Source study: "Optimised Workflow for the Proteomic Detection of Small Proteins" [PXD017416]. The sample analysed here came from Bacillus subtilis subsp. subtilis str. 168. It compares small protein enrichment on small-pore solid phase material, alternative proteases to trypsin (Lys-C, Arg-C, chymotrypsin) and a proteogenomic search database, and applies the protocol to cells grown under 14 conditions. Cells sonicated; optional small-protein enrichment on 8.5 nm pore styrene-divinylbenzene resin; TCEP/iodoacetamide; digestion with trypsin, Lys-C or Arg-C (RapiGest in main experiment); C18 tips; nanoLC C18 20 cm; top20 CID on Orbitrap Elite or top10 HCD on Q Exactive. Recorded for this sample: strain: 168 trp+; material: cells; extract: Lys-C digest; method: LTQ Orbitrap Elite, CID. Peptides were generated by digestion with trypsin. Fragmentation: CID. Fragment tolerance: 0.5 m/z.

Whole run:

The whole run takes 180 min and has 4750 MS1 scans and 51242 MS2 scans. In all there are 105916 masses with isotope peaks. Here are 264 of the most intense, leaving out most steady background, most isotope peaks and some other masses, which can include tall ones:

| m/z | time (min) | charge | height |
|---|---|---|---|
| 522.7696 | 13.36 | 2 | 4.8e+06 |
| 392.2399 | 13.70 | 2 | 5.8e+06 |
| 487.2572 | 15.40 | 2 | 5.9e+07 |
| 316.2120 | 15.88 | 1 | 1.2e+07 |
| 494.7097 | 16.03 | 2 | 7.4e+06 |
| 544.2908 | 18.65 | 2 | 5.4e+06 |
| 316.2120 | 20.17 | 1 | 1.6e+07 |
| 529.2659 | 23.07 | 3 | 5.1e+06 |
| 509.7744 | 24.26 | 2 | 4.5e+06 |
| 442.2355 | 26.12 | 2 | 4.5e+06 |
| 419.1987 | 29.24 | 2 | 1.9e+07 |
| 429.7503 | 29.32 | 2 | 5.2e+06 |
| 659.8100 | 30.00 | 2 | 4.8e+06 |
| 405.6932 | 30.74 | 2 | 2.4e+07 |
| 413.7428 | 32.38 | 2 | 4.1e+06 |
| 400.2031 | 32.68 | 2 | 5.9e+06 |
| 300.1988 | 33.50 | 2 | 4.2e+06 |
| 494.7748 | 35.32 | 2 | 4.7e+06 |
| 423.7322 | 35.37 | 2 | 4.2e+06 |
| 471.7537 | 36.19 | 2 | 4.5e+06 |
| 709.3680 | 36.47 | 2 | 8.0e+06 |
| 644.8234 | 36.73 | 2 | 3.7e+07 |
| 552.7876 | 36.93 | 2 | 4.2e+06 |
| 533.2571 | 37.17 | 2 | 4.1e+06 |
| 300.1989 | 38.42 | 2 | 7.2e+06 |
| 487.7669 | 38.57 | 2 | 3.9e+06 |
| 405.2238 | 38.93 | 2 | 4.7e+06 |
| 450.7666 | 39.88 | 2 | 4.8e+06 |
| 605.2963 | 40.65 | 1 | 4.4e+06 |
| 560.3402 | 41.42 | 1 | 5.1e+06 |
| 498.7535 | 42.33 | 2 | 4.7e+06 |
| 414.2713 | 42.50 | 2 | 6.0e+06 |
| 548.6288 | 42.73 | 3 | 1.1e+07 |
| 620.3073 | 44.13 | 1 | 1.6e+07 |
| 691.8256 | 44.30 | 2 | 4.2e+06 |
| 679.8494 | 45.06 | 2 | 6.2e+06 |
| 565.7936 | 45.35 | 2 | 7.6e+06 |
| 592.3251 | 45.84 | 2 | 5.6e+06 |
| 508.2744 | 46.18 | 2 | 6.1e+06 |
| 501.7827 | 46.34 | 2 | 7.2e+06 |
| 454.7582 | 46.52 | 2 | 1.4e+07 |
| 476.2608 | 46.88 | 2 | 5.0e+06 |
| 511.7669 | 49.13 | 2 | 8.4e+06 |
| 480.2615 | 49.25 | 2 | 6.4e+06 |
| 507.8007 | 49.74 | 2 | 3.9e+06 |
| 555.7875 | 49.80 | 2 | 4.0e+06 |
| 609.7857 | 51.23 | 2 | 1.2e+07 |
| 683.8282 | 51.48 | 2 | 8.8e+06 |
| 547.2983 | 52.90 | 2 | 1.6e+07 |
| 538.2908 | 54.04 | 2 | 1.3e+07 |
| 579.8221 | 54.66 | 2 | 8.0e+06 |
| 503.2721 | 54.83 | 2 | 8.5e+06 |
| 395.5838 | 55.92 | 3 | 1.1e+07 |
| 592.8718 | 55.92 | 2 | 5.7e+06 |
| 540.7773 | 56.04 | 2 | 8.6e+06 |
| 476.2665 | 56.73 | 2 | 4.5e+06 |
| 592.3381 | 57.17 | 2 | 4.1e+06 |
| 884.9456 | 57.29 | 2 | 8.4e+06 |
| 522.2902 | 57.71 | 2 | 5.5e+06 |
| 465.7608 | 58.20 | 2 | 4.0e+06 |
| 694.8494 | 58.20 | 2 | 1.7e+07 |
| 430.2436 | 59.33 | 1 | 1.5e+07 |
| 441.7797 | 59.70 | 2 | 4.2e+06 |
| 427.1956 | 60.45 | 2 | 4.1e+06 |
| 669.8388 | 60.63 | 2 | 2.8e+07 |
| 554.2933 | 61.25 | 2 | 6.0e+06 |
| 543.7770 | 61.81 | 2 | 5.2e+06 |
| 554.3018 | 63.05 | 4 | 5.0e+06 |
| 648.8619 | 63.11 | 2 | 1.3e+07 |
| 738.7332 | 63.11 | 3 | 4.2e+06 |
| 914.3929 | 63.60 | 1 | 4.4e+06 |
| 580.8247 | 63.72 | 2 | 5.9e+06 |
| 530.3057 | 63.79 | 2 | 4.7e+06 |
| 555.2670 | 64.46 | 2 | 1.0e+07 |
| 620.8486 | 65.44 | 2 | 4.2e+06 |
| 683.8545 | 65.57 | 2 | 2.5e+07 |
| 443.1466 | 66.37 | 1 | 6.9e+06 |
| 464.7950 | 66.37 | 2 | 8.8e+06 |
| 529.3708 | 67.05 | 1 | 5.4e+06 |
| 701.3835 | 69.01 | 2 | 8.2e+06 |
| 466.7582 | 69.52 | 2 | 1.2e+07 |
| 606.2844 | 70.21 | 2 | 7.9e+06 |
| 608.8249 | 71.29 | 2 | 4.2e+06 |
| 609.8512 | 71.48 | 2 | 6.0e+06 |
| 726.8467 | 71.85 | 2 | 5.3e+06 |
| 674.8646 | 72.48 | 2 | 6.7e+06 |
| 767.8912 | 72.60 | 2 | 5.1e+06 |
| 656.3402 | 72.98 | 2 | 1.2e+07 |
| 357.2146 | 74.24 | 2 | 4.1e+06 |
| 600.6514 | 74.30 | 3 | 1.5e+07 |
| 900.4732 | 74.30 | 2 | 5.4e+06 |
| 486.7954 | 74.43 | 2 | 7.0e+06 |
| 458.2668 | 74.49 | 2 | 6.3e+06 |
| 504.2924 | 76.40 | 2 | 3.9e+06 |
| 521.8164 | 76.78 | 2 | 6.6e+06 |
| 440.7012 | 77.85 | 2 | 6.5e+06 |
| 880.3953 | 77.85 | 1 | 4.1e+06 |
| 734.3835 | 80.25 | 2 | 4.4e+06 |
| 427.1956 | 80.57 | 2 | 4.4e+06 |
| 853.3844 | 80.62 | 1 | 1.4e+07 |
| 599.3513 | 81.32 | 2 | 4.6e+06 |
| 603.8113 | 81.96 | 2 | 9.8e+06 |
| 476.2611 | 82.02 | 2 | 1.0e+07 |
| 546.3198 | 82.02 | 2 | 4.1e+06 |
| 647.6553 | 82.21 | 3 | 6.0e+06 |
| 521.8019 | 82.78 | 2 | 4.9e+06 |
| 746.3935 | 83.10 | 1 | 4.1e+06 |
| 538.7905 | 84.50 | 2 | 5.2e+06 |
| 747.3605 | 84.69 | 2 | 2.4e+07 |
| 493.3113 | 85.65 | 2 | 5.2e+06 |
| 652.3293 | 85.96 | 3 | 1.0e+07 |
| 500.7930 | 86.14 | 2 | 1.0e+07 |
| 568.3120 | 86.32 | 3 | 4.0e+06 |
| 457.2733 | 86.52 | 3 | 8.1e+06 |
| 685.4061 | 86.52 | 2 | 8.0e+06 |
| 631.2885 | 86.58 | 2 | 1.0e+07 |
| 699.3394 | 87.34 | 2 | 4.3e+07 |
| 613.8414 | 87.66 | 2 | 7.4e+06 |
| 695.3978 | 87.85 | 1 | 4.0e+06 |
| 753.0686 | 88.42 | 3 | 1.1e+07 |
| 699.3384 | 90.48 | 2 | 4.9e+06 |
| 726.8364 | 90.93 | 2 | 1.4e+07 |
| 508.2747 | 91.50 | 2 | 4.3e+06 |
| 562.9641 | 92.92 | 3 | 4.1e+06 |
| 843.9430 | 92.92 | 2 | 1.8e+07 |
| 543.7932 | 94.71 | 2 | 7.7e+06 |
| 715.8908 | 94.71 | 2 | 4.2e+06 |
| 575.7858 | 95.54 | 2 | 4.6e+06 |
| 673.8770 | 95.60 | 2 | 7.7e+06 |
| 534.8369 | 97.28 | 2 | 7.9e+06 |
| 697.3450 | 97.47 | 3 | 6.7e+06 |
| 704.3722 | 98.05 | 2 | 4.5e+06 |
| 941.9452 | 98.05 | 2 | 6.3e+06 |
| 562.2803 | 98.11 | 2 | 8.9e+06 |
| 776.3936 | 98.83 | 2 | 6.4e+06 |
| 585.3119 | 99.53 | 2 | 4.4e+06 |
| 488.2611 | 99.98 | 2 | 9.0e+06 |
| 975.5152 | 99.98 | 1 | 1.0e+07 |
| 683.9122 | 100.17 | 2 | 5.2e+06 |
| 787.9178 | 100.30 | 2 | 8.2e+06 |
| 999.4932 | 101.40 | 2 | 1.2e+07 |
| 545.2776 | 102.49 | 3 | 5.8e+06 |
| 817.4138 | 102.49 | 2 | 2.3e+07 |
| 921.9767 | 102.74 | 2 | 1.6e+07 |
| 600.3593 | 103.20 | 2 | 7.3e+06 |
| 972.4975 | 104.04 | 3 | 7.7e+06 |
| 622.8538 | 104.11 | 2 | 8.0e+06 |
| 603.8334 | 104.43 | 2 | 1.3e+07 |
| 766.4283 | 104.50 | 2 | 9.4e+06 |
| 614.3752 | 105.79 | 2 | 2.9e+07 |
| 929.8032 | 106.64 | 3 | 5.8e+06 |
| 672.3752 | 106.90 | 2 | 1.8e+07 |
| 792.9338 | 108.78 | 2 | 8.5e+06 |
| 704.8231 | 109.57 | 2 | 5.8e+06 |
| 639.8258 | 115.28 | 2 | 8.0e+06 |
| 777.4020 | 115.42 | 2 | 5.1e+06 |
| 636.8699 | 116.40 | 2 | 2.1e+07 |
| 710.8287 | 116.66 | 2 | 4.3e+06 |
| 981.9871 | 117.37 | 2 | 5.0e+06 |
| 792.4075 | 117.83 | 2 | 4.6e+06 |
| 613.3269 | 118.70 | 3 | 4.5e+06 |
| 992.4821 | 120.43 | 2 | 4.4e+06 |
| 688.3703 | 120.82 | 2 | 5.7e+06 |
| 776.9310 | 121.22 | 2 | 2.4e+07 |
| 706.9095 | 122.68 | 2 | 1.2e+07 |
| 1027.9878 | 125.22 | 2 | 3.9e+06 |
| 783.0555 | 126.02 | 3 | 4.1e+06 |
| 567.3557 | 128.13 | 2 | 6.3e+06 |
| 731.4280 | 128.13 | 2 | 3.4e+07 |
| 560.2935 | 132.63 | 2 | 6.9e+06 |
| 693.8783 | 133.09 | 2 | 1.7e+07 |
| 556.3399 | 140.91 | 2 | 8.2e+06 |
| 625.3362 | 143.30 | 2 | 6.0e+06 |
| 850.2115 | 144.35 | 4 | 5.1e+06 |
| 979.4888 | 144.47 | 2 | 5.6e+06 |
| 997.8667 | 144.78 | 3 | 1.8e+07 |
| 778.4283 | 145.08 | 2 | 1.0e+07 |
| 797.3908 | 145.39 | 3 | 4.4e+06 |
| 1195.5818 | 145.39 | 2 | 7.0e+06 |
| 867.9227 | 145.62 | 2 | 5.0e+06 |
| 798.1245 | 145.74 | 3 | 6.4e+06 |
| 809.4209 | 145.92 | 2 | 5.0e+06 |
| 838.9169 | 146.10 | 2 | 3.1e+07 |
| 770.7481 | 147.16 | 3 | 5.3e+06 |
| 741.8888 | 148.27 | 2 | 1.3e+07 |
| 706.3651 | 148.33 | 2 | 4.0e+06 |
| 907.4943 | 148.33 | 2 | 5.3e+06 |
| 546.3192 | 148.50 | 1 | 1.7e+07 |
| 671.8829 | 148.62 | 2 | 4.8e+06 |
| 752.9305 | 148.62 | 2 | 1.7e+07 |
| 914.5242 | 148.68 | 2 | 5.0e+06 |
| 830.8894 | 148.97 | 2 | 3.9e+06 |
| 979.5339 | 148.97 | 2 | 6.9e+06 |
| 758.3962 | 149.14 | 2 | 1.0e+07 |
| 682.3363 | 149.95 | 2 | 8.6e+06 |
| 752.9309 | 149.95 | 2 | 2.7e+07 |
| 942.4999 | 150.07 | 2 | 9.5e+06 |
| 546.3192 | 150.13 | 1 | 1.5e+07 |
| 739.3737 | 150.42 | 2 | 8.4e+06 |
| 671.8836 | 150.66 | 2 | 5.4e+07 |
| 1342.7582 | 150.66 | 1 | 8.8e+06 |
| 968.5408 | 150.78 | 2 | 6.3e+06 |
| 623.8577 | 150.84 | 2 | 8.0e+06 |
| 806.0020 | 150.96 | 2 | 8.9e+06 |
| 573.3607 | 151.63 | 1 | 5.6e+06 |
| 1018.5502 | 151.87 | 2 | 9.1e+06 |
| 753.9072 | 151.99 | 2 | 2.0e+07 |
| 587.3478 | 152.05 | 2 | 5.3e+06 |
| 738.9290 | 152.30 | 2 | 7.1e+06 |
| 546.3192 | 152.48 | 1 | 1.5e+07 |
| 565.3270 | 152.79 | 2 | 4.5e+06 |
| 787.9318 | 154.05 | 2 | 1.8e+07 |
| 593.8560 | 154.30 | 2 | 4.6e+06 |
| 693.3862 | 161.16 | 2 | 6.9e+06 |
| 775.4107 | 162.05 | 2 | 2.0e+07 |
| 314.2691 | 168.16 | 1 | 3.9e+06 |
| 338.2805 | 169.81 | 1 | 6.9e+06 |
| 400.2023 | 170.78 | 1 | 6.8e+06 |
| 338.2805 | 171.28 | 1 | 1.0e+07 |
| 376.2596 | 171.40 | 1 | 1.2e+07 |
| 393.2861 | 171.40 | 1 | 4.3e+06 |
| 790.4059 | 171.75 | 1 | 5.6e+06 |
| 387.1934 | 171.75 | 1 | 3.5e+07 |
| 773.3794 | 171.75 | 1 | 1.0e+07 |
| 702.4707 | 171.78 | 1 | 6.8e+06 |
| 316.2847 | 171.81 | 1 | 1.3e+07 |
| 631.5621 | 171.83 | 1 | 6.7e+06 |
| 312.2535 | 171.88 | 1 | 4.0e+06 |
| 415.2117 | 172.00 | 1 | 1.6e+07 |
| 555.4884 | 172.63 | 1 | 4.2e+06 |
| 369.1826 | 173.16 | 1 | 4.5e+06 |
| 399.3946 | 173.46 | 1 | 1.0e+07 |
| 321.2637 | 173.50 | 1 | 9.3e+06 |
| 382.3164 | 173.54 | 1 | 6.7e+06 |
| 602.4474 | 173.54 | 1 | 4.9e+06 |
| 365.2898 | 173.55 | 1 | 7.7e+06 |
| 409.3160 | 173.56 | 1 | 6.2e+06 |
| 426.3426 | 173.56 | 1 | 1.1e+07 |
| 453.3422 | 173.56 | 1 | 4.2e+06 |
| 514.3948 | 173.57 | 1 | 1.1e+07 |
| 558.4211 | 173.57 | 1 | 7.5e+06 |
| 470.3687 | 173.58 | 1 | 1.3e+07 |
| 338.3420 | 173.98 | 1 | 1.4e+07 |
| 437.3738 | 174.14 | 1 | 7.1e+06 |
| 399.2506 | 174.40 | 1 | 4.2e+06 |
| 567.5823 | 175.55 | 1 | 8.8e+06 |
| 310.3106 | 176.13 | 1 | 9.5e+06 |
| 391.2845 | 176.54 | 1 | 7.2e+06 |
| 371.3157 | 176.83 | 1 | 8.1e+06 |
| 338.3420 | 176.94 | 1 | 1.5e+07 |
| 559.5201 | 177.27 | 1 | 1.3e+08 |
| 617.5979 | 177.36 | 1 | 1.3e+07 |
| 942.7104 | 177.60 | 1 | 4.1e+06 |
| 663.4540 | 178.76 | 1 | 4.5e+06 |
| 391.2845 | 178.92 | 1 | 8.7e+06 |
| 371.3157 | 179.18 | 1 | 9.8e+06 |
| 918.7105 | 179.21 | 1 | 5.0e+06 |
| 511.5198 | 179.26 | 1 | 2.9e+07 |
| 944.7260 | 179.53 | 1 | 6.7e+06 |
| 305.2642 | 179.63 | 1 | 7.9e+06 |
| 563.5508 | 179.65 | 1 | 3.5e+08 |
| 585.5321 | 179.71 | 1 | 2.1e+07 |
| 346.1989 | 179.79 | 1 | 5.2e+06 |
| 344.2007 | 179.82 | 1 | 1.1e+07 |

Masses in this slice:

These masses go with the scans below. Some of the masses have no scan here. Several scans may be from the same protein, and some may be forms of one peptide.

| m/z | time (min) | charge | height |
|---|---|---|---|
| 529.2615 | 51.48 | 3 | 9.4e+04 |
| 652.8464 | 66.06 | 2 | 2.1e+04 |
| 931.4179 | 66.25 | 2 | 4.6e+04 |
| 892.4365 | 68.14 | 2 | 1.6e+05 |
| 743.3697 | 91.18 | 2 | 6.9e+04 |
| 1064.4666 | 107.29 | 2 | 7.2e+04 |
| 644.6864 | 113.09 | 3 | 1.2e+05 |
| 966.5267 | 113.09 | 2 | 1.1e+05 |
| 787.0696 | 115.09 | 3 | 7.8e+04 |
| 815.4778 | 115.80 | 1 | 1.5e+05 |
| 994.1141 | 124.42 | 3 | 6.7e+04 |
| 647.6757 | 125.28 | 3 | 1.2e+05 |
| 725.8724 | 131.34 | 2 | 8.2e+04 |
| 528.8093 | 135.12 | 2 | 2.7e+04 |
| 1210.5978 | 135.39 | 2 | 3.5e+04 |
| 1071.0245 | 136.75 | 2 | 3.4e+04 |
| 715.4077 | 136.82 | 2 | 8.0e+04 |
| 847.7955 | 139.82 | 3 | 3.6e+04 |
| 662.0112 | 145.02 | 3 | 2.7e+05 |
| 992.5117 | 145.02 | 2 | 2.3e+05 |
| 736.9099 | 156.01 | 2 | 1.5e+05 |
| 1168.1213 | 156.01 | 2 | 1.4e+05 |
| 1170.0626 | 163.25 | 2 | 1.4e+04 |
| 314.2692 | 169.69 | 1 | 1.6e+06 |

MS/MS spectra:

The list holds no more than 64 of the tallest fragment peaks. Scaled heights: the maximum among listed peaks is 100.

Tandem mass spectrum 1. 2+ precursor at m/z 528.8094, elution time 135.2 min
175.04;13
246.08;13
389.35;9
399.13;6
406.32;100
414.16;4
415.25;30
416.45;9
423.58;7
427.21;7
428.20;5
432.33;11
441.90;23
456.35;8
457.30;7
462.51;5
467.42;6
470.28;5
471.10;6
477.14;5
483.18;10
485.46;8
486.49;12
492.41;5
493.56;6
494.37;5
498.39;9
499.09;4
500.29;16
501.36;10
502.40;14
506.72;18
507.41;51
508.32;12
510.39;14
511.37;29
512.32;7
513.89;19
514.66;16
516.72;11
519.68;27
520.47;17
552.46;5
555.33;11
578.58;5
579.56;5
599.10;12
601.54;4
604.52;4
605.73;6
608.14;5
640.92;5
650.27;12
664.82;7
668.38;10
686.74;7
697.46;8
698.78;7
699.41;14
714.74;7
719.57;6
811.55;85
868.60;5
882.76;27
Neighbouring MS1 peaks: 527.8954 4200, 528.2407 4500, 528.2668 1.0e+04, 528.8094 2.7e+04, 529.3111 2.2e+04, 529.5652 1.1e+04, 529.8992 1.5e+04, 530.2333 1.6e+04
Peak annotations:
175.04,b1
246.08,b2
389.35,y3
406.32,y7^2
441.90,y8^2
456.35,b4
502.40,y4
519.68,precursor-H2O^2
555.33,b5
601.54,y5
668.38,b6
697.46,y6-NH3
811.55,y7
Possible identities: {"[+43.0058]-MAPLVLELK": "85%"}
From: UDP-N-acetylglucosamine 2-epimerase (mnaA, P39131)

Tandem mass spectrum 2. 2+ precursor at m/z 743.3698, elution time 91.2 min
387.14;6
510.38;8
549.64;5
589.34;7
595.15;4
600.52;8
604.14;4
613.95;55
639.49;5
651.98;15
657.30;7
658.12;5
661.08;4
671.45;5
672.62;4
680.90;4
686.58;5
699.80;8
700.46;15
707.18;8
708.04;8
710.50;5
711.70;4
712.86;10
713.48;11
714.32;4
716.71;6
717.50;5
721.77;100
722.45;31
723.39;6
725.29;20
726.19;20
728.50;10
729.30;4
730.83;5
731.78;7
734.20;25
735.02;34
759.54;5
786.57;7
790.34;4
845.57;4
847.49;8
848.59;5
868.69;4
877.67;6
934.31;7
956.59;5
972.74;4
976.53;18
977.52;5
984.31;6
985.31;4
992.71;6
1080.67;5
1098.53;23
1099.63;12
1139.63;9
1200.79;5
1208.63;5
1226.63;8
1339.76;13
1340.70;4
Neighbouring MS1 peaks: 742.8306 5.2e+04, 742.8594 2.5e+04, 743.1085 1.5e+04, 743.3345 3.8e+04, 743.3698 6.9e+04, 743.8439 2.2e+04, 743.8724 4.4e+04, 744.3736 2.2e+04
Peak annotations:
510.38,y4
613.95,y10^2 or b10^2
639.49,y5
671.45,y11^2
700.46,b6
734.20,precursor-H2O^2
786.57,y6
847.49,b7
848.59,b7+i
956.59,y8
976.53,b8
977.52,b8+i
1139.63,b9
1339.76,b11
1340.70,b11+i
Possible identities: {"[+43.0058]-TDNRGLFEYSLK": "85%"}
From: tRNA (guanine-N(7)-)-methyltransferase (trmB, O34522)

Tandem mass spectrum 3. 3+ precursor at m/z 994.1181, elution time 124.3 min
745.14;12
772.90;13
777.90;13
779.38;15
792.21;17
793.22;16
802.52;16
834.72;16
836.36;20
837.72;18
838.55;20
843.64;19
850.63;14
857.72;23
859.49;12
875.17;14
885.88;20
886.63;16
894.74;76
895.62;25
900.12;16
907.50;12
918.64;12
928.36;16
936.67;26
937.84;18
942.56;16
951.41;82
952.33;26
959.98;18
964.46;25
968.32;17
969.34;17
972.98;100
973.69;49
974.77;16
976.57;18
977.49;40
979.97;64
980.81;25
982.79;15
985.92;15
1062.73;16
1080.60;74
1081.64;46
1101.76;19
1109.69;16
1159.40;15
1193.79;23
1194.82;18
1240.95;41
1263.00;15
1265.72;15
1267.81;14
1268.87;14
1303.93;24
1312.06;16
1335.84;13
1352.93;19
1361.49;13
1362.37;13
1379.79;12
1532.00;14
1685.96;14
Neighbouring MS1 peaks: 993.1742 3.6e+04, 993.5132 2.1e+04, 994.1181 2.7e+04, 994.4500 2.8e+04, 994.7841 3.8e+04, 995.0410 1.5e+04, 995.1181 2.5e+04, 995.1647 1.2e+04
Peak annotations: no ion series assigned
Possible identities: unassigned

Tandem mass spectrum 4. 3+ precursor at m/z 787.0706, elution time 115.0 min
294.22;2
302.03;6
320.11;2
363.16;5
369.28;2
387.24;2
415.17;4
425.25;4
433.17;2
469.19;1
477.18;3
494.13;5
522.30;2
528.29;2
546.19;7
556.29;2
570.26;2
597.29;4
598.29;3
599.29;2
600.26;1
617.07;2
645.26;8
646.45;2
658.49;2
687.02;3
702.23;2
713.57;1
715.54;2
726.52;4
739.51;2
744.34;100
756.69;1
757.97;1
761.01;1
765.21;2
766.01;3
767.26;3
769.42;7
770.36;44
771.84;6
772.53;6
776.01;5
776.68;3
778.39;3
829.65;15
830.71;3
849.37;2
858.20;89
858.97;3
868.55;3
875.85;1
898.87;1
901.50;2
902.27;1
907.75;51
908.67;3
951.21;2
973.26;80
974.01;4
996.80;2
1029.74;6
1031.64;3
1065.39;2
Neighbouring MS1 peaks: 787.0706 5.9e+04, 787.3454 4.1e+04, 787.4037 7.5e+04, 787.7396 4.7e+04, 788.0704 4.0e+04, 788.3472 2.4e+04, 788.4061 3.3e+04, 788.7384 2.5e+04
Peak annotations:
302.03,b3
415.17,b4
546.19,b5
645.26,b6
646.45,b6+i
658.49,y13^2
744.34,b14^2
771.84,y15^2
829.65,y16^2 or b16^2
858.20,y17^2
907.75,y18^2
973.26,y19^2
1029.74,y20^2
Possible identities: {"DDAIMVGDNLNTDILGASRAGIK": "90%"}
From: Phosphoserine phosphatase (serB, P94512)

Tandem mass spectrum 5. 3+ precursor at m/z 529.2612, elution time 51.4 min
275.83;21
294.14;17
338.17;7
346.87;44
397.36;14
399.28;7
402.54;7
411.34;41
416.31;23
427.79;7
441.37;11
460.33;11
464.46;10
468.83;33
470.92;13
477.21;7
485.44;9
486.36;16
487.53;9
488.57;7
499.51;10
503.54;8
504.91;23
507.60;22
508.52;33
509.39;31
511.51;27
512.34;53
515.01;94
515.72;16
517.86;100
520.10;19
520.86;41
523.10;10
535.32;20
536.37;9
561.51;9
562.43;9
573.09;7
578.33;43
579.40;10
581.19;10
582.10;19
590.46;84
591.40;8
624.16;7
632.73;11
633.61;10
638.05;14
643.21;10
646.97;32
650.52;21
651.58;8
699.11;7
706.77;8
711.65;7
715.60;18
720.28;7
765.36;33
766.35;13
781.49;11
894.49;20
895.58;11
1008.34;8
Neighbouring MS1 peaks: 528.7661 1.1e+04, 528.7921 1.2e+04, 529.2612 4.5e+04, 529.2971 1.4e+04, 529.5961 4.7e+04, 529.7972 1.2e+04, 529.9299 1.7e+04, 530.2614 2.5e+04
Peak annotations:
294.14,y2
346.87,b5^2
411.34,b6^2
441.37,b3
468.83,b7^2
477.21,y12^3
504.91,y9^2
535.32,y5
536.37,y5+i
578.33,b4
579.40,b4+i
590.46,b10^2
646.97,b11^2
715.60,y12^2
720.28,b12^2
765.36,y7
766.35,y7+i
894.49,y8
895.58,y8+i
1008.34,y9
Possible identities: {"[+43.0058]-IRQHNEDDAGIFK": "90%"}
From: Protein phosphatase PrpC (prpC, O34779)

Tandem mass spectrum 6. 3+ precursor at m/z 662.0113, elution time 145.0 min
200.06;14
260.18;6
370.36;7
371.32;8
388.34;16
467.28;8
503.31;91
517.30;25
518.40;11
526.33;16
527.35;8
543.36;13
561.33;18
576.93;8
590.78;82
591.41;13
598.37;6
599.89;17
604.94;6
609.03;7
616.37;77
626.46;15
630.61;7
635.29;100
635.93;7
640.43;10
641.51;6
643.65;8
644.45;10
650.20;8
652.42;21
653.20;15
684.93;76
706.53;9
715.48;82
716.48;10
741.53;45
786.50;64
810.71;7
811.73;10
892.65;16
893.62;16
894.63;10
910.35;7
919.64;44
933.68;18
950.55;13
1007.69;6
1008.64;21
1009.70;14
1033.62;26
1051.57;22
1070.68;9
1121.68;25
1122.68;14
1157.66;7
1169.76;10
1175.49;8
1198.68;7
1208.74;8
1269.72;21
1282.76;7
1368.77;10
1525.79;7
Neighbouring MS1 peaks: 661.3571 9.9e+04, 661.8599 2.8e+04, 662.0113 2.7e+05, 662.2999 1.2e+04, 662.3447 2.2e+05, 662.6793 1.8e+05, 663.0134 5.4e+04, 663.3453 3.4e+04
Peak annotations:
200.06,b1
260.18,y2
370.36,y3-H2O
371.32,y3-NH3
388.34,y3
467.28,y8^2
503.31,y4
517.30,b8-H2O^2
526.33,b8^2 or b4-NH3
543.36,b4
590.78,b9-H2O^2
598.37,y5-H2O
599.89,b9^2
616.37,y5
626.46,b10-H2O^2
635.29,b10^2
684.93,b11^2
706.53,b5
715.48,y6
716.48,y6+i
741.53,b12^2
786.50,y7
919.64,b15^2
933.68,y8
950.55,b7
1033.62,b8-H2O
1051.57,b8
1198.68,b9
1269.72,b10
1368.77,b11
Possible identities: {"[+43.0058]-RPFVYDETFAVLDQLK": "60%"}
From: Phosphoserine phosphatase (serB, P94512), if the peptide is right

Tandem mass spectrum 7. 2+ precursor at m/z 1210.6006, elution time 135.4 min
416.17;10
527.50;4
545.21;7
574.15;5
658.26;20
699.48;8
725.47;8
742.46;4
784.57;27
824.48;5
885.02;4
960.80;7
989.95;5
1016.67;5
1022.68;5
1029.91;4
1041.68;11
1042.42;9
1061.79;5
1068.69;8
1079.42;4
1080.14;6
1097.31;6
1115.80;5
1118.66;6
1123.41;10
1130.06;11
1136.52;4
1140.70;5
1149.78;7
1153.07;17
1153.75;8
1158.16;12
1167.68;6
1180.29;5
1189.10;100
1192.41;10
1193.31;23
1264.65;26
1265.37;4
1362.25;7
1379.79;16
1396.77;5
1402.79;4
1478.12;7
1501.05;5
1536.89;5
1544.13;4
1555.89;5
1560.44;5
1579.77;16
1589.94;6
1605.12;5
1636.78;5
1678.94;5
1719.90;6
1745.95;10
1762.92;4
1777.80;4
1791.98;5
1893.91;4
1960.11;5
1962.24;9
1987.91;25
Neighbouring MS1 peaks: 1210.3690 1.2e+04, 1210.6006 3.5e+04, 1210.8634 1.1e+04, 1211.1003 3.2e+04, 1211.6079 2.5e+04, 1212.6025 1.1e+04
Peak annotations:
416.17,y4
545.21,y5
658.26,y6
725.47,b7-NH3
742.46,b7
824.48,b8-NH3
960.80,y17^2
1041.68,b10
1068.69,y19^2
1097.31,y20^2
1153.75,y21^2
1264.65,y11
1379.79,y12
1396.77,b13-NH3
1579.77,y14
1678.94,y15
1745.95,b16-NH3
1762.92,b16
1791.98,y16
1987.91,b18-NH3
Possible identities: {"[+43.0058]-ALGTDQLVSIDTRSFDIEPGDK": "80%"}
From: Protein phosphatase PrpC (prpC, O34779), if the peptide is right

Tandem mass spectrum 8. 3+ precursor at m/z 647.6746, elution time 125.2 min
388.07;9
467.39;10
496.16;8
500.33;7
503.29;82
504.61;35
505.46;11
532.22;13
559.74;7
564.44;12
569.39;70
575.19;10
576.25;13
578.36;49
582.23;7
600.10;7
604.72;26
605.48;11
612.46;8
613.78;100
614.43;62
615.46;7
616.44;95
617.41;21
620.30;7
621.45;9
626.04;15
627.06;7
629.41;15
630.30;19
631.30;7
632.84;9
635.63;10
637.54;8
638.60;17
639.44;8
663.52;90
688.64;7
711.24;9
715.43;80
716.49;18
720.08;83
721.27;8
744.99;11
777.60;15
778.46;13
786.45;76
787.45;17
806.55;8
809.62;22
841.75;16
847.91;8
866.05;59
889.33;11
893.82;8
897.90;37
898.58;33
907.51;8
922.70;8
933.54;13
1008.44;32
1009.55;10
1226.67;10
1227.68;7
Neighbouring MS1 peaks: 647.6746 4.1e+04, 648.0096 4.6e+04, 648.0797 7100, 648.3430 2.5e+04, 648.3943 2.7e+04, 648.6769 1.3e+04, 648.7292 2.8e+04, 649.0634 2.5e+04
Peak annotations:
467.39,y8^2
500.33,b4
503.29,y4
504.61,b8^2
569.39,b9-H2O^2
578.36,b9^2
582.23,y10^2
613.78,b10^2
616.44,y5
617.41,y5+i
663.52,b11^2
715.43,y6
716.49,y6+i
720.08,b12^2
777.60,b13^2
786.45,y7
787.45,y7+i
841.75,b14^2
897.90,b15^2
907.51,b7
933.54,y8
1008.44,b8
1009.55,b8+i
1226.67,b10
1227.68,b10+i
Possible identities: {"RPFVYDETFAVLDQLK": "99%"}
From: Phosphoserine phosphatase (serB, P94512)

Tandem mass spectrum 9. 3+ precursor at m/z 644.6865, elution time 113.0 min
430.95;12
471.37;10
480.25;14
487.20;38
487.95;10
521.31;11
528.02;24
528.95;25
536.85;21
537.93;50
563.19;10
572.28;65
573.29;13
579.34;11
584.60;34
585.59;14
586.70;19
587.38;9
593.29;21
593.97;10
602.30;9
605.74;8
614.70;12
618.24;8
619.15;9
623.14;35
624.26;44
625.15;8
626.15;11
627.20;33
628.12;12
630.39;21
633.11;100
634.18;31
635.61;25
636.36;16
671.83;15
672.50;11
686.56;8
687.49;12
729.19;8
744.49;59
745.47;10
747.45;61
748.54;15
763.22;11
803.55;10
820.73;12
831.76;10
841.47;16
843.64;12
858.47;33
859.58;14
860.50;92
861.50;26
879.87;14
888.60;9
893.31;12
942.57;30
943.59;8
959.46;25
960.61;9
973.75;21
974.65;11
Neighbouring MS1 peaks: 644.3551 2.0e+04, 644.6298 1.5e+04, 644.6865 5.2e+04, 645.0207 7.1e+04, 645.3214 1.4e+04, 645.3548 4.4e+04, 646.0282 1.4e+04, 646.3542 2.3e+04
Peak annotations:
430.95,b7^2
480.25,y9^2
487.20,b8^2
521.31,b4
536.85,y10^2
537.93,b9^2
572.28,y5
573.29,y5+i
593.29,y11^2
623.14,b11^2
687.49,y6
744.49,y7
745.47,y7+i
747.45,b6
748.54,b6+i
858.47,y8
859.58,y8+i
860.50,b7
861.50,b7+i
959.46,y9
960.61,y9+i
Possible identities: {"[+43.0058]-GKYELLLLTNGDPSLQK": "55%", "GK[+43.0058]YELLLLTNGDPSLQK": "15%"}
From: Phosphoserine phosphatase (serB, P94512), if the peptide is right

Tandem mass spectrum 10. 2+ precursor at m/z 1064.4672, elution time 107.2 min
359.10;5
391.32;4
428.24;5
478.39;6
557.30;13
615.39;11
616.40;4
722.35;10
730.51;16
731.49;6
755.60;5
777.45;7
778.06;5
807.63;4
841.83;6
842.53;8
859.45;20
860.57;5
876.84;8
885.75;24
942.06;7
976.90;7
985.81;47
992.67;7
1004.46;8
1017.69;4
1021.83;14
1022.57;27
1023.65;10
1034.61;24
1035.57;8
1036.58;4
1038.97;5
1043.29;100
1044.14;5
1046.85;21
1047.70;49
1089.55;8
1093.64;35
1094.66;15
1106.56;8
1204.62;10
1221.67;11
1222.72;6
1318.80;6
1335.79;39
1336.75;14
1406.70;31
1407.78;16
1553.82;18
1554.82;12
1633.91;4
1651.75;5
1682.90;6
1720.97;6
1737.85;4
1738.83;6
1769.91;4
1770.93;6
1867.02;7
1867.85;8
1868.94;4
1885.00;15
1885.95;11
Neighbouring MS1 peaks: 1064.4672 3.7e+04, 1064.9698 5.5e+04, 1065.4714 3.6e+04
Peak annotations:
391.32,y3
428.24,b4-H2O
478.39,y4
557.30,b5-H2O
615.39,y5
616.40,y5+i
722.35,b6
730.51,y6
731.49,y6+i
777.45,y13^2
859.45,y7
860.57,y7+i
885.75,y15^2
942.06,y16^2
985.81,y17^2
1004.46,y8-H2O
1022.57,y8
1023.65,y8+i
1035.57,b9
1036.58,b9+i
1089.55,b10-NH3
1093.64,y9
1094.66,y9+i
1106.56,b10
1204.62,y10-NH3
1221.67,y10
1222.72,y10+i
1318.80,y11-NH3
1335.79,y11
1336.75,y11+i
1406.70,y12
1407.78,y12+i
1553.82,y13
1554.82,y13+i
1682.90,y14
1737.85,b15
1769.91,y15
1885.00,b16
1885.95,b16+i
Possible identities: {"[+43.0058]-DSISEFANQAYEDHSFPK": "85%"}
From: UPF0346 protein YozE (yozE, O31864)

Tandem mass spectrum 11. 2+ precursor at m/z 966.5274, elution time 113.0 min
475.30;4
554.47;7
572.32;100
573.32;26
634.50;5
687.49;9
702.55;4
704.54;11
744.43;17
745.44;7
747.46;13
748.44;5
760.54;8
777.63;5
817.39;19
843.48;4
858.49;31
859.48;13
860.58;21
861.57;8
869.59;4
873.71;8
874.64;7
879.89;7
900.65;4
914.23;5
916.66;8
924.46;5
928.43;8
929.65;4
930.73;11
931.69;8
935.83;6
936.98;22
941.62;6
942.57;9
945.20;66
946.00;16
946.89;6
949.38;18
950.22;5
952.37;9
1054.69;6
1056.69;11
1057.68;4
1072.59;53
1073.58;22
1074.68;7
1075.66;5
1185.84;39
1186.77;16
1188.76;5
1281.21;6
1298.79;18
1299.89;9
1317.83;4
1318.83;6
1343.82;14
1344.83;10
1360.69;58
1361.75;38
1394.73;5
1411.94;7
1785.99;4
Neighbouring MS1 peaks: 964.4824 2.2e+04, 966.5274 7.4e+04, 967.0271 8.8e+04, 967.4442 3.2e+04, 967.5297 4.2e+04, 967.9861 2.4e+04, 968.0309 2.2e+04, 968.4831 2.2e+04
Peak annotations:
475.30,y4
554.47,y5-H2O
572.32,y5
573.32,y5+i
634.50,b5
687.49,y6
744.43,y7
745.44,y7+i
747.46,b6
748.44,b6+i
843.48,b7-NH3
858.49,y8
859.48,y8+i
860.58,b7
861.57,b7+i
916.66,y16^2
941.62,y9-H2O
942.57,y9-NH3
1054.69,y10-H2O
1056.69,b9-H2O
1072.59,y10
1073.58,y10+i
1074.68,b9
1075.66,b9+i
1185.84,y11
1186.77,y11+i
1188.76,b10
1298.79,y12
1299.89,y12+i
1343.82,b12-NH3
1344.83,b12-NH3+i
1360.69,b12
1361.75,b12+i
1411.94,y13
1785.99,b16
Possible identities: {"[+43.0058]-GKYELLLLTNGDPSLQK": "75%"}
From: Phosphoserine phosphatase (serB, P94512), if the peptide is right

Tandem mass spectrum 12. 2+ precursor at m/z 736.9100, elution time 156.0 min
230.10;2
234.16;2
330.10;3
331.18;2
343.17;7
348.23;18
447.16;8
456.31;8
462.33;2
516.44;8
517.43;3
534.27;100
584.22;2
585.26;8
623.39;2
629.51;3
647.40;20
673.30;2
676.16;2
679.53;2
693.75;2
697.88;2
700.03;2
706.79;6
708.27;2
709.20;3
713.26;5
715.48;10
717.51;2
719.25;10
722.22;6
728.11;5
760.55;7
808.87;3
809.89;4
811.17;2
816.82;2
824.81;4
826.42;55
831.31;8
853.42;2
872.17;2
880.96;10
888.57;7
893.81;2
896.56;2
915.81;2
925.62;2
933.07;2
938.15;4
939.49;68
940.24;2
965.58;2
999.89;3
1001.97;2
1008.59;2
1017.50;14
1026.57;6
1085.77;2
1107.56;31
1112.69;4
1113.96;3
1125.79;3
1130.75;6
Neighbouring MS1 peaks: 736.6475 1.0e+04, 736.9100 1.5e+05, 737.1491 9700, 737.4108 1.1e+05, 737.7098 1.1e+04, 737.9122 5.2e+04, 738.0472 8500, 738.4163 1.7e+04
Peak annotations:
234.16,y2
330.10,y3-H2O
343.17,b2
348.23,y3
447.16,y4
456.31,b3
534.27,y5
585.26,b4
647.40,y6
713.26,b5
760.55,y7
826.42,b6
888.57,y8
939.49,b7
1008.59,b8-H2O
1017.50,y9
1026.57,b8
1107.56,b9-H2O
1112.69,y10-H2O
1125.79,b9
1130.75,y10
Possible identities: {"[+43.0058]-WLIEQILSVNSK": "90%"}
From: Protein phosphatase PrpC (prpC, O34779)

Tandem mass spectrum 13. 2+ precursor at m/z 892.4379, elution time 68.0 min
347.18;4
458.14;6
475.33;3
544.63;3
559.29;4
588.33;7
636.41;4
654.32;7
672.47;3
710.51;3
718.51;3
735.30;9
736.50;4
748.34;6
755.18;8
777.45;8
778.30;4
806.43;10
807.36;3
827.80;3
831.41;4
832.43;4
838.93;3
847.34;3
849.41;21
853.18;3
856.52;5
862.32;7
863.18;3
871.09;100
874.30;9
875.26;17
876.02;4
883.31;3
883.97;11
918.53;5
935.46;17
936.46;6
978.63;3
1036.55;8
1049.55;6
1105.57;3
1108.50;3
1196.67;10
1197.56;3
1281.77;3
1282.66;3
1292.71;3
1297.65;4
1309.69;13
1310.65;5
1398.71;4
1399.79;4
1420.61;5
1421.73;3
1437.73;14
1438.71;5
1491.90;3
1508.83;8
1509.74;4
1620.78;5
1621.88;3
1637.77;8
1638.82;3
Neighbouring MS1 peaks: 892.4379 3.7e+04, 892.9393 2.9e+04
Peak annotations:
347.18,y3
475.33,y4
718.51,b6-NH3
735.30,b6
736.50,b6+i
748.34,y6
755.18,b13^2
806.43,b7
807.36,b7+i
831.41,y7-H2O
849.41,y7
918.53,b8-NH3
935.46,b8
936.46,b8+i
1036.55,b9
1049.55,y9
1196.67,y10
1197.56,y10+i
1292.71,b11-NH3
1297.65,y11
1309.69,b11
1310.65,b11+i
1398.71,y12
1399.79,y12+i
1420.61,b12-NH3
1421.73,b12-NH3+i
1437.73,b12
1438.71,b12+i
1508.83,b13
1509.74,b13+i
1620.78,b14-NH3
1621.88,b14-NH3+i
1637.77,b14
1638.82,b14+i
Possible identities: {"[+43.0058]-SVRTTFAETC[+57.0215]LQAEK": "90%"}
From: Phosphoserine phosphatase (serB, P94512)

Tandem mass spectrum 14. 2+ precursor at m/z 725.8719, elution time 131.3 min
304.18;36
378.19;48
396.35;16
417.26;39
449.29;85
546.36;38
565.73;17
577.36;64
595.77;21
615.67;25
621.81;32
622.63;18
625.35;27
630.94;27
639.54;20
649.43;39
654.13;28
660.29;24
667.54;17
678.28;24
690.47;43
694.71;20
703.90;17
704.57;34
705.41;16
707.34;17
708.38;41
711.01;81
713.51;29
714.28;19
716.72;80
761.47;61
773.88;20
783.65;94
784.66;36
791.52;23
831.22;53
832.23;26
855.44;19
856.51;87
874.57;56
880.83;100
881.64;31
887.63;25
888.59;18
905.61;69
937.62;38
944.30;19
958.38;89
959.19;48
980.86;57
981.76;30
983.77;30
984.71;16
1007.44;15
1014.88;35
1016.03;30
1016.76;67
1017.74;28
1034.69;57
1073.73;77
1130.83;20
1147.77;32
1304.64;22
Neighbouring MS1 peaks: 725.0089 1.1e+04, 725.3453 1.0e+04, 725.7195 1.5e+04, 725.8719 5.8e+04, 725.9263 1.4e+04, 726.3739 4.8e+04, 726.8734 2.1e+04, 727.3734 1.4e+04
Peak annotations:
304.18,b2
378.19,y3
396.35,y7^2
417.26,b3
449.29,y4
546.36,b4
577.36,y5
630.94,y11^2
660.29,b5
690.47,y6
716.72,precursor-H2O^2
761.47,b6
791.52,y7
856.51,b7-H2O
874.57,b7
905.61,y8
1034.69,y9
1073.73,b9
1147.77,y10
1304.64,b11
Possible identities: {"[+43.0058]-FILENTLQAC[+57.0215]AK": "90%"}
From: RsbT co-antagonist protein RsbRB (rsbRB, O34860)

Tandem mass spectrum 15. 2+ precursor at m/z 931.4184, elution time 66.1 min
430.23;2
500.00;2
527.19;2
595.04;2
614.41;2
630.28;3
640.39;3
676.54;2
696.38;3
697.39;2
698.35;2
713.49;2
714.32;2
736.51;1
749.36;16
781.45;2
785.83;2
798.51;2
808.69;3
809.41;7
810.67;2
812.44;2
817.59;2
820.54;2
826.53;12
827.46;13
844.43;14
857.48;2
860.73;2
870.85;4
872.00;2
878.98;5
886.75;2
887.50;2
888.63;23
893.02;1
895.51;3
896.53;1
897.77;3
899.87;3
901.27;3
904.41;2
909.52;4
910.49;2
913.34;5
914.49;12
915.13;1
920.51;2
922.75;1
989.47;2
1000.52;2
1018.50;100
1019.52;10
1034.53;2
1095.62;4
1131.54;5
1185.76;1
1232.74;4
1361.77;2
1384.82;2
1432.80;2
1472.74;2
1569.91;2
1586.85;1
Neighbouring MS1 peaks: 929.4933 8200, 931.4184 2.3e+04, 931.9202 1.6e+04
Peak annotations:
630.28,b5
714.32,b6-NH3
749.36,y6
781.45,y14^2
820.54,y7
826.53,b7-H2O
827.46,b7-NH3
844.43,b7
904.41,y8-NH3
1018.50,y9
1019.52,y9+i
1095.62,b10-H2O
1131.54,y10
1232.74,y11
1361.77,y12
Possible identities: {"WNEAETIPTAPSEC[+57.0215]EK": "99%"}
From: Protein phosphatase PrpC (prpC, O34779)

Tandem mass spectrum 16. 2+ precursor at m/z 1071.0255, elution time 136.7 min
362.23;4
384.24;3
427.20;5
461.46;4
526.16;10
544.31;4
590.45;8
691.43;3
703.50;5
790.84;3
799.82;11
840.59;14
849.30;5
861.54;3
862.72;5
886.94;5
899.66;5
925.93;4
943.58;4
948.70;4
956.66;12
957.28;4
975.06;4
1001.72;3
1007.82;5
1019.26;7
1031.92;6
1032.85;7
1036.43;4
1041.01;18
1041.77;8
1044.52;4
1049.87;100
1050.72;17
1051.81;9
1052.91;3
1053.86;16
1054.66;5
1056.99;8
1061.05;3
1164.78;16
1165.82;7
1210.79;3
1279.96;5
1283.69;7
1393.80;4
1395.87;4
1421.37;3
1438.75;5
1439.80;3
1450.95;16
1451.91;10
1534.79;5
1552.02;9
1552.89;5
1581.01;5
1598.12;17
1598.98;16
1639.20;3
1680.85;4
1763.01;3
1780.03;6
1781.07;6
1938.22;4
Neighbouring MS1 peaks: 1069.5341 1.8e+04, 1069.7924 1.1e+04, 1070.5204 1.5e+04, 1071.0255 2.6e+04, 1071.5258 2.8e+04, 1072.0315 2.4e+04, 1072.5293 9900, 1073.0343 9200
Peak annotations:
362.23,y4
427.20,b3-H2O
461.46,y5
526.16,y10^2
544.31,b4
590.45,y6
691.43,b5
703.50,y7
799.82,y15^2
840.59,y8
849.30,y16^2
899.66,y17^2
956.66,y18^2
1032.85,y10-H2O
1050.72,y10
1051.81,y10+i
1164.78,y11
1165.82,y11+i
1279.96,y12
1283.69,b11-H2O
1393.80,y13
1438.75,b12
1439.80,b12+i
1450.95,y14
1451.91,y14+i
1534.79,b13-NH3
1552.02,b13
1552.89,b13+i
1581.01,y15-NH3
1598.12,y15
1598.98,y15+i
1680.85,b14
1763.01,b15-NH3
Possible identities: {"[+43.0058]-WNTVFGNDNPIHIEVGTGK": "85%"}
From: tRNA (guanine-N(7)-)-methyltransferase (trmB, O34522)

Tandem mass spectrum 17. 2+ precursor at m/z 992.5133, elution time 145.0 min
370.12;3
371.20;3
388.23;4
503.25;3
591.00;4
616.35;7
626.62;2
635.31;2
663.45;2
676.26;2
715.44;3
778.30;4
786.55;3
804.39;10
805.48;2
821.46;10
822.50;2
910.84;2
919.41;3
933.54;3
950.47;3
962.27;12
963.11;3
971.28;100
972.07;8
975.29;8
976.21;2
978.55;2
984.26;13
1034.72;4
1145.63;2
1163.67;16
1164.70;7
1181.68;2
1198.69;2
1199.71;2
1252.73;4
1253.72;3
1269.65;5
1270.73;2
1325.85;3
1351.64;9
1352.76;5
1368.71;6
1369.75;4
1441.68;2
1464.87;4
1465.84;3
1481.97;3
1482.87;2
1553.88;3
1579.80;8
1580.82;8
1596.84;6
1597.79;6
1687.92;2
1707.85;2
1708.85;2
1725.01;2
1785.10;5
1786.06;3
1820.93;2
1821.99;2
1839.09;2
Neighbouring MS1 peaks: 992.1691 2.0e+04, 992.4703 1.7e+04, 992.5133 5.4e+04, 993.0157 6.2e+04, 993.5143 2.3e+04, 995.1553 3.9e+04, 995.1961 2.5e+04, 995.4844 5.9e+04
Relative to scan 8, this peptide measures about 43.01 Da heavier. Recurring here: scan 8's y4, y5, y6 and y7. Moved by the same mass, divided by the ion's charge: that scan's b7 to 950.47, b10 to 1269.65, b10^2 to 635.31.
Peak annotations:
371.20,y3-NH3
388.23,y3
503.25,y4
616.35,y5
635.31,b10^2
715.44,y6
786.55,y7
804.39,b6-NH3
805.48,b6-NH3+i
821.46,b6
822.50,b6+i
950.47,b7
1034.72,y9
1145.63,y10-H2O
1163.67,y10
1164.70,y10+i
1181.68,b9-NH3
1198.69,b9
1199.71,b9+i
1252.73,b10-NH3
1253.72,b10-NH3+i
1269.65,b10
1270.73,b10+i
1351.64,b11-NH3
1352.76,b11-NH3+i
1368.71,b11
1369.75,b11+i
1441.68,y12
1464.87,b12-NH3
1465.84,b12-NH3+i
1579.80,b13-NH3
1580.82,b13-NH3+i
1596.84,b13
1597.79,b13+i
1687.92,y14
1707.85,b14-NH3
1708.85,b14-NH3+i
1725.01,b14
1785.10,y15
1786.06,y15+i
1820.93,b15-NH3
1821.99,b15-NH3+i
Possible identities: {"[+43.0058]-RPFVYDETFAVLDQLK": "85%"}
From: Phosphoserine phosphatase (serB, P94512)

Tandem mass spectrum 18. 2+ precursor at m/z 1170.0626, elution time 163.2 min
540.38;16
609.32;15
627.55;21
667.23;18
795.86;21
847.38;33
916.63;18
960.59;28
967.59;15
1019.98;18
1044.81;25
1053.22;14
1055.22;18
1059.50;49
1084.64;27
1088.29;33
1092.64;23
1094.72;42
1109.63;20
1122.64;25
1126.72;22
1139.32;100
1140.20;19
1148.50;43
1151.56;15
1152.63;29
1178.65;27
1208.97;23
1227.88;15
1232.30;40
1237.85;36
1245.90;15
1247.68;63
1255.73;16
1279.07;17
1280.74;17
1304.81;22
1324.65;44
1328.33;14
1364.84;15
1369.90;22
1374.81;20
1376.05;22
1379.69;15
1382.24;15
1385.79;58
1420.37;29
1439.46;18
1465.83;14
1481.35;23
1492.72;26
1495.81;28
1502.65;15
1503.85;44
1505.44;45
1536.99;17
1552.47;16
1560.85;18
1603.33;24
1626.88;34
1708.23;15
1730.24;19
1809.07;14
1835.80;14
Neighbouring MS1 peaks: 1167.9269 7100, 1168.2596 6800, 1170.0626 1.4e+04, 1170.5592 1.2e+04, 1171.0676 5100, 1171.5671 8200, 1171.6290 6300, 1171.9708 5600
Peak annotations:
847.38,y7
960.59,y8
1059.50,y9
1084.64,y17^2
1094.72,b8
1245.90,y10
1280.74,b9
1374.81,y11
1379.69,b10
1492.72,b11
1502.65,y12
1835.80,b14
Possible identities: {"[+43.0058]-QFLEEFQEWVIELTNDQK": "40%"}
From: RsbT co-antagonist protein RsbRB (rsbRB, O34860), if the peptide is right

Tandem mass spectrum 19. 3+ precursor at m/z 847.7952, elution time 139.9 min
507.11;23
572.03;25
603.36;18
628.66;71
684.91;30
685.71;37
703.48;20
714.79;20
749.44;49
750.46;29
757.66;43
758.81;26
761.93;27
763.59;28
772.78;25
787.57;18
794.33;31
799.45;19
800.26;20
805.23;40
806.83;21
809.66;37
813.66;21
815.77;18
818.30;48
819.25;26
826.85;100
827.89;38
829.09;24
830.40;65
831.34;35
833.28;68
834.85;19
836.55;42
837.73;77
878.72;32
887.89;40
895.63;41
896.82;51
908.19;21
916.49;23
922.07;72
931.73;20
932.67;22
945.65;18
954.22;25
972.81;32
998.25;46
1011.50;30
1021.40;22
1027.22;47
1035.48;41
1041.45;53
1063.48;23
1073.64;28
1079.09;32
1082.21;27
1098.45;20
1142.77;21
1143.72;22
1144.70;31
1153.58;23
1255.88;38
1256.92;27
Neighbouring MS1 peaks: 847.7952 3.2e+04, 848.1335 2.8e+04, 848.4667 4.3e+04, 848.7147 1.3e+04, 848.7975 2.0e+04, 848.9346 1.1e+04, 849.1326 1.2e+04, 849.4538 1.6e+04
Peak annotations:
572.03,b9^2
628.66,b10^2
684.91,b11^2
749.44,b12^2
757.66,y7
758.81,y7+i
830.40,y15^2
931.73,y9
932.67,b16-H2O^2
972.81,y17^2
1011.50,b8
1098.45,b19^2
Possible identities: {"[+43.0058]-QQLNAQREMILELSSPVITLSK": "85%"}
From: RsbT co-antagonist protein RsbRB (rsbRB, O34860)

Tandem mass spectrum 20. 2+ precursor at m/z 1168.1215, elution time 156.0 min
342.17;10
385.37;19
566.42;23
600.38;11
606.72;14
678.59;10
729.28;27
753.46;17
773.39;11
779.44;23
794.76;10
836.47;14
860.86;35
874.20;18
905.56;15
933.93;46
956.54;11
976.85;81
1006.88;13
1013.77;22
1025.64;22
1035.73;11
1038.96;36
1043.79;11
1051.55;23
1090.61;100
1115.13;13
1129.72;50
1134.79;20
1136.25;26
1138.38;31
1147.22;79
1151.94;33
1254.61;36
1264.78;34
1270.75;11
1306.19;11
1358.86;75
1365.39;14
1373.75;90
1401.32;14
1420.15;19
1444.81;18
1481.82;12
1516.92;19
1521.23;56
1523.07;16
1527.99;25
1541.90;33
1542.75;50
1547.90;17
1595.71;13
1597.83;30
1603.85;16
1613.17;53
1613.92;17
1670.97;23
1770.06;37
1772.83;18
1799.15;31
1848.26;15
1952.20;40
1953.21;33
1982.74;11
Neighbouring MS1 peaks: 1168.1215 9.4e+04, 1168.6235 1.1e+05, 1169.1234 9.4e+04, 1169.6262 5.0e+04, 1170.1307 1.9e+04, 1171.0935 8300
Peak annotations:
566.42,y6
794.76,b8
976.85,y18^2
1134.79,y11
1444.81,y13 or b13
1541.90,y14
1613.17,y15
1770.06,b16
1952.20,y18
1953.21,y18+i
Possible identities: {"[+43.0058]-LAGVPELAPYFNEIVISGAFGK": "35%"}
From: Phosphoserine phosphatase (serB, P94512), if the peptide is right

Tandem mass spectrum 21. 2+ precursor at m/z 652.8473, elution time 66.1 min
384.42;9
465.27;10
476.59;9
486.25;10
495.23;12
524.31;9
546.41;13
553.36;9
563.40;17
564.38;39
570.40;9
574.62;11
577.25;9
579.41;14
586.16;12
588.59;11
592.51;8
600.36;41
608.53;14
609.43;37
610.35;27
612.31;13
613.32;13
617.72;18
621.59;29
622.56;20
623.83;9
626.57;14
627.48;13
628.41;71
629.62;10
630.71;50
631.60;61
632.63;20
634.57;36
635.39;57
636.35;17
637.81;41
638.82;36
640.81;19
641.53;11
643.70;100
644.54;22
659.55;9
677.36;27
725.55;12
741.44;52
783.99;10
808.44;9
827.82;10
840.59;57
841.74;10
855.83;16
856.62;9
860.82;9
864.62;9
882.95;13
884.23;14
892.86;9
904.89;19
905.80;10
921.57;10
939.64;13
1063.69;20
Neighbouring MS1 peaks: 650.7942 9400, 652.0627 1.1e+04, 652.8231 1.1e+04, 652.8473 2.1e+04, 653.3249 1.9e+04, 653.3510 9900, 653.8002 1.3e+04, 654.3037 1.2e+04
Peak annotations:
465.27,b4
564.38,b5
609.43,y12^2
628.41,y7
643.70,precursor-H2O^2
677.36,b6
741.44,y8
840.59,y9
841.74,y9+i
939.64,y10
Possible identities: {"SYDVVIPAAGQGK": "70%"}
From: 2-C-methyl-D-erythritol 4-phosphate cytidylyltransferase (ispD, Q06755), if the peptide is right

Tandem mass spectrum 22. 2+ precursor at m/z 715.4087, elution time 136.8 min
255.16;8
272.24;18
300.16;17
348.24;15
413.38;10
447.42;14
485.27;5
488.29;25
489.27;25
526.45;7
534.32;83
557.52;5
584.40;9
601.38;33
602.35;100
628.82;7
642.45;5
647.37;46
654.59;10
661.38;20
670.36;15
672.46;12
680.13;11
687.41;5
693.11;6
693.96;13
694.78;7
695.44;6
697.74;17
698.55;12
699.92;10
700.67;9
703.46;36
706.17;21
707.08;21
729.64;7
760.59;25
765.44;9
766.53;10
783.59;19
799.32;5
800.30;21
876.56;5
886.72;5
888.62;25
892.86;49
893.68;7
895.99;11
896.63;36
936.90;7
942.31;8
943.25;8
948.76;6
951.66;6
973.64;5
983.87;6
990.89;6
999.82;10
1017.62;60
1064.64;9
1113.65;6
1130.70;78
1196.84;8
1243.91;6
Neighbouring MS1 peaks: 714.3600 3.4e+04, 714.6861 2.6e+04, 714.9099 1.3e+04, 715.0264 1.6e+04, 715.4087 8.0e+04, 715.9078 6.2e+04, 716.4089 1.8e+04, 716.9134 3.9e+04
Compared with scan 12, the neutral mass is about 43.00 Da lighter. Shared peaks include scan 12's y3, y4, y5, y6, y7, y8, y9 and y10. Shifted by that mass: that scan's b2 to 300.16, b3 to 413.38, b5 to 670.36, b6 to 783.59, b7 to 896.63.
Peak annotations:
272.24,a2
300.16,b2
348.24,y3
413.38,b3
447.42,y4
534.32,y5
642.45,a5
647.37,y6
670.36,b5
760.59,y7
765.44,b6-H2O
766.53,b6-NH3
783.59,b6
888.62,y8
896.63,b7
1017.62,y9
1064.64,b9-H2O
1113.65,y10-NH3
1130.70,y10
1196.84,b10
1243.91,y11
Possible identities: {"WLIEQILSVNSK": "99%"}
From: Protein phosphatase PrpC (prpC, O34779)

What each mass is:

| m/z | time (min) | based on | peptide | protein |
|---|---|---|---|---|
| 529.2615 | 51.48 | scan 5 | [+43.0058]-IRQHNEDDAGIFK | prpC |
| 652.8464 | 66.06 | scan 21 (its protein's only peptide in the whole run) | SYDVVIPAAGQGK (uncertain) | ispD, if the peptide is right (rests on one peptide) |
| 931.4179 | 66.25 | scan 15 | WNEAETIPTAPSEC[+57.0215]EK | prpC |
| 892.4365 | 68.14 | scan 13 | [+43.0058]-SVRTTFAETC[+57.0215]LQAEK | serB |
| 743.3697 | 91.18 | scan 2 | [+43.0058]-TDNRGLFEYSLK | trmB |
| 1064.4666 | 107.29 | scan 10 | [+43.0058]-DSISEFANQAYEDHSFPK | yozE |
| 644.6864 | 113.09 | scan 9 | [+43.0058]-GKYELLLLTNGDPSLQK (uncertain) | serB, if the peptide is right |
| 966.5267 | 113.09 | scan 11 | [+43.0058]-GKYELLLLTNGDPSLQK (uncertain) | serB, if the peptide is right |
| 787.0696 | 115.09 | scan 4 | DDAIMVGDNLNTDILGASRAGIK | serB |
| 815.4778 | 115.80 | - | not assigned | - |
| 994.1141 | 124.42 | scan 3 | not assigned | - |
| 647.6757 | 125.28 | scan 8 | RPFVYDETFAVLDQLK | serB |
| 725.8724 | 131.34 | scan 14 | [+43.0058]-FILENTLQAC[+57.0215]AK | rsbRB |
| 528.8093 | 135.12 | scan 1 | [+43.0058]-MAPLVLELK | mnaA |
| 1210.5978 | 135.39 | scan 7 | [+43.0058]-ALGTDQLVSIDTRSFDIEPGDK (uncertain) | prpC, if the peptide is right |
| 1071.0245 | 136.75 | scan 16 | [+43.0058]-WNTVFGNDNPIHIEVGTGK | trmB |
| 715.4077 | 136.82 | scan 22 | WLIEQILSVNSK | prpC |
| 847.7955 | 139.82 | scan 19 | [+43.0058]-QQLNAQREMILELSSPVITLSK | rsbRB |
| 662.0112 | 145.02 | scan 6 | [+43.0058]-RPFVYDETFAVLDQLK (uncertain) | serB, if the peptide is right |
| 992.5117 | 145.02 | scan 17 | [+43.0058]-RPFVYDETFAVLDQLK | serB |
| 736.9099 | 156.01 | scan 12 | [+43.0058]-WLIEQILSVNSK | prpC |
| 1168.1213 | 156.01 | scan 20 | [+43.0058]-LAGVPELAPYFNEIVISGAFGK (only a guess) | serB, if the peptide is right |
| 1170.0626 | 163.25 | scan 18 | [+43.0058]-QFLEEFQEWVIELTNDQK (only a guess) | rsbRB, if the peptide is right |
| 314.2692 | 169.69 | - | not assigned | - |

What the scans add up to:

- Scans 2 and 16: 2 peptides of tRNA (guanine-N(7)-)-methyltransferase (trmB, O34522). These scans cover residues 31-49 and 153-164 of its 213 residues.
- Scans 4, 8, 13 and 17: 3 peptides of Phosphoserine phosphatase (serB, P94512). These scans cover residues 18-32, 129-144 and 205-227 of its 260 residues. Scans 6, 9, 11 and 20 may belong here too.
- Scans 5, 12, 15 and 22: 3 peptides of Protein phosphatase PrpC (prpC, O34779). These scans cover residues 12-24 and 59-86 of its 254 residues. Scan 7 may belong here too.
- Scans 14 and 19: 2 peptides of RsbT co-antagonist protein RsbRB (rsbRB, O34860). These scans cover residues 152-173 and 191-202 of its 277 residues. Scan 18 may belong here too.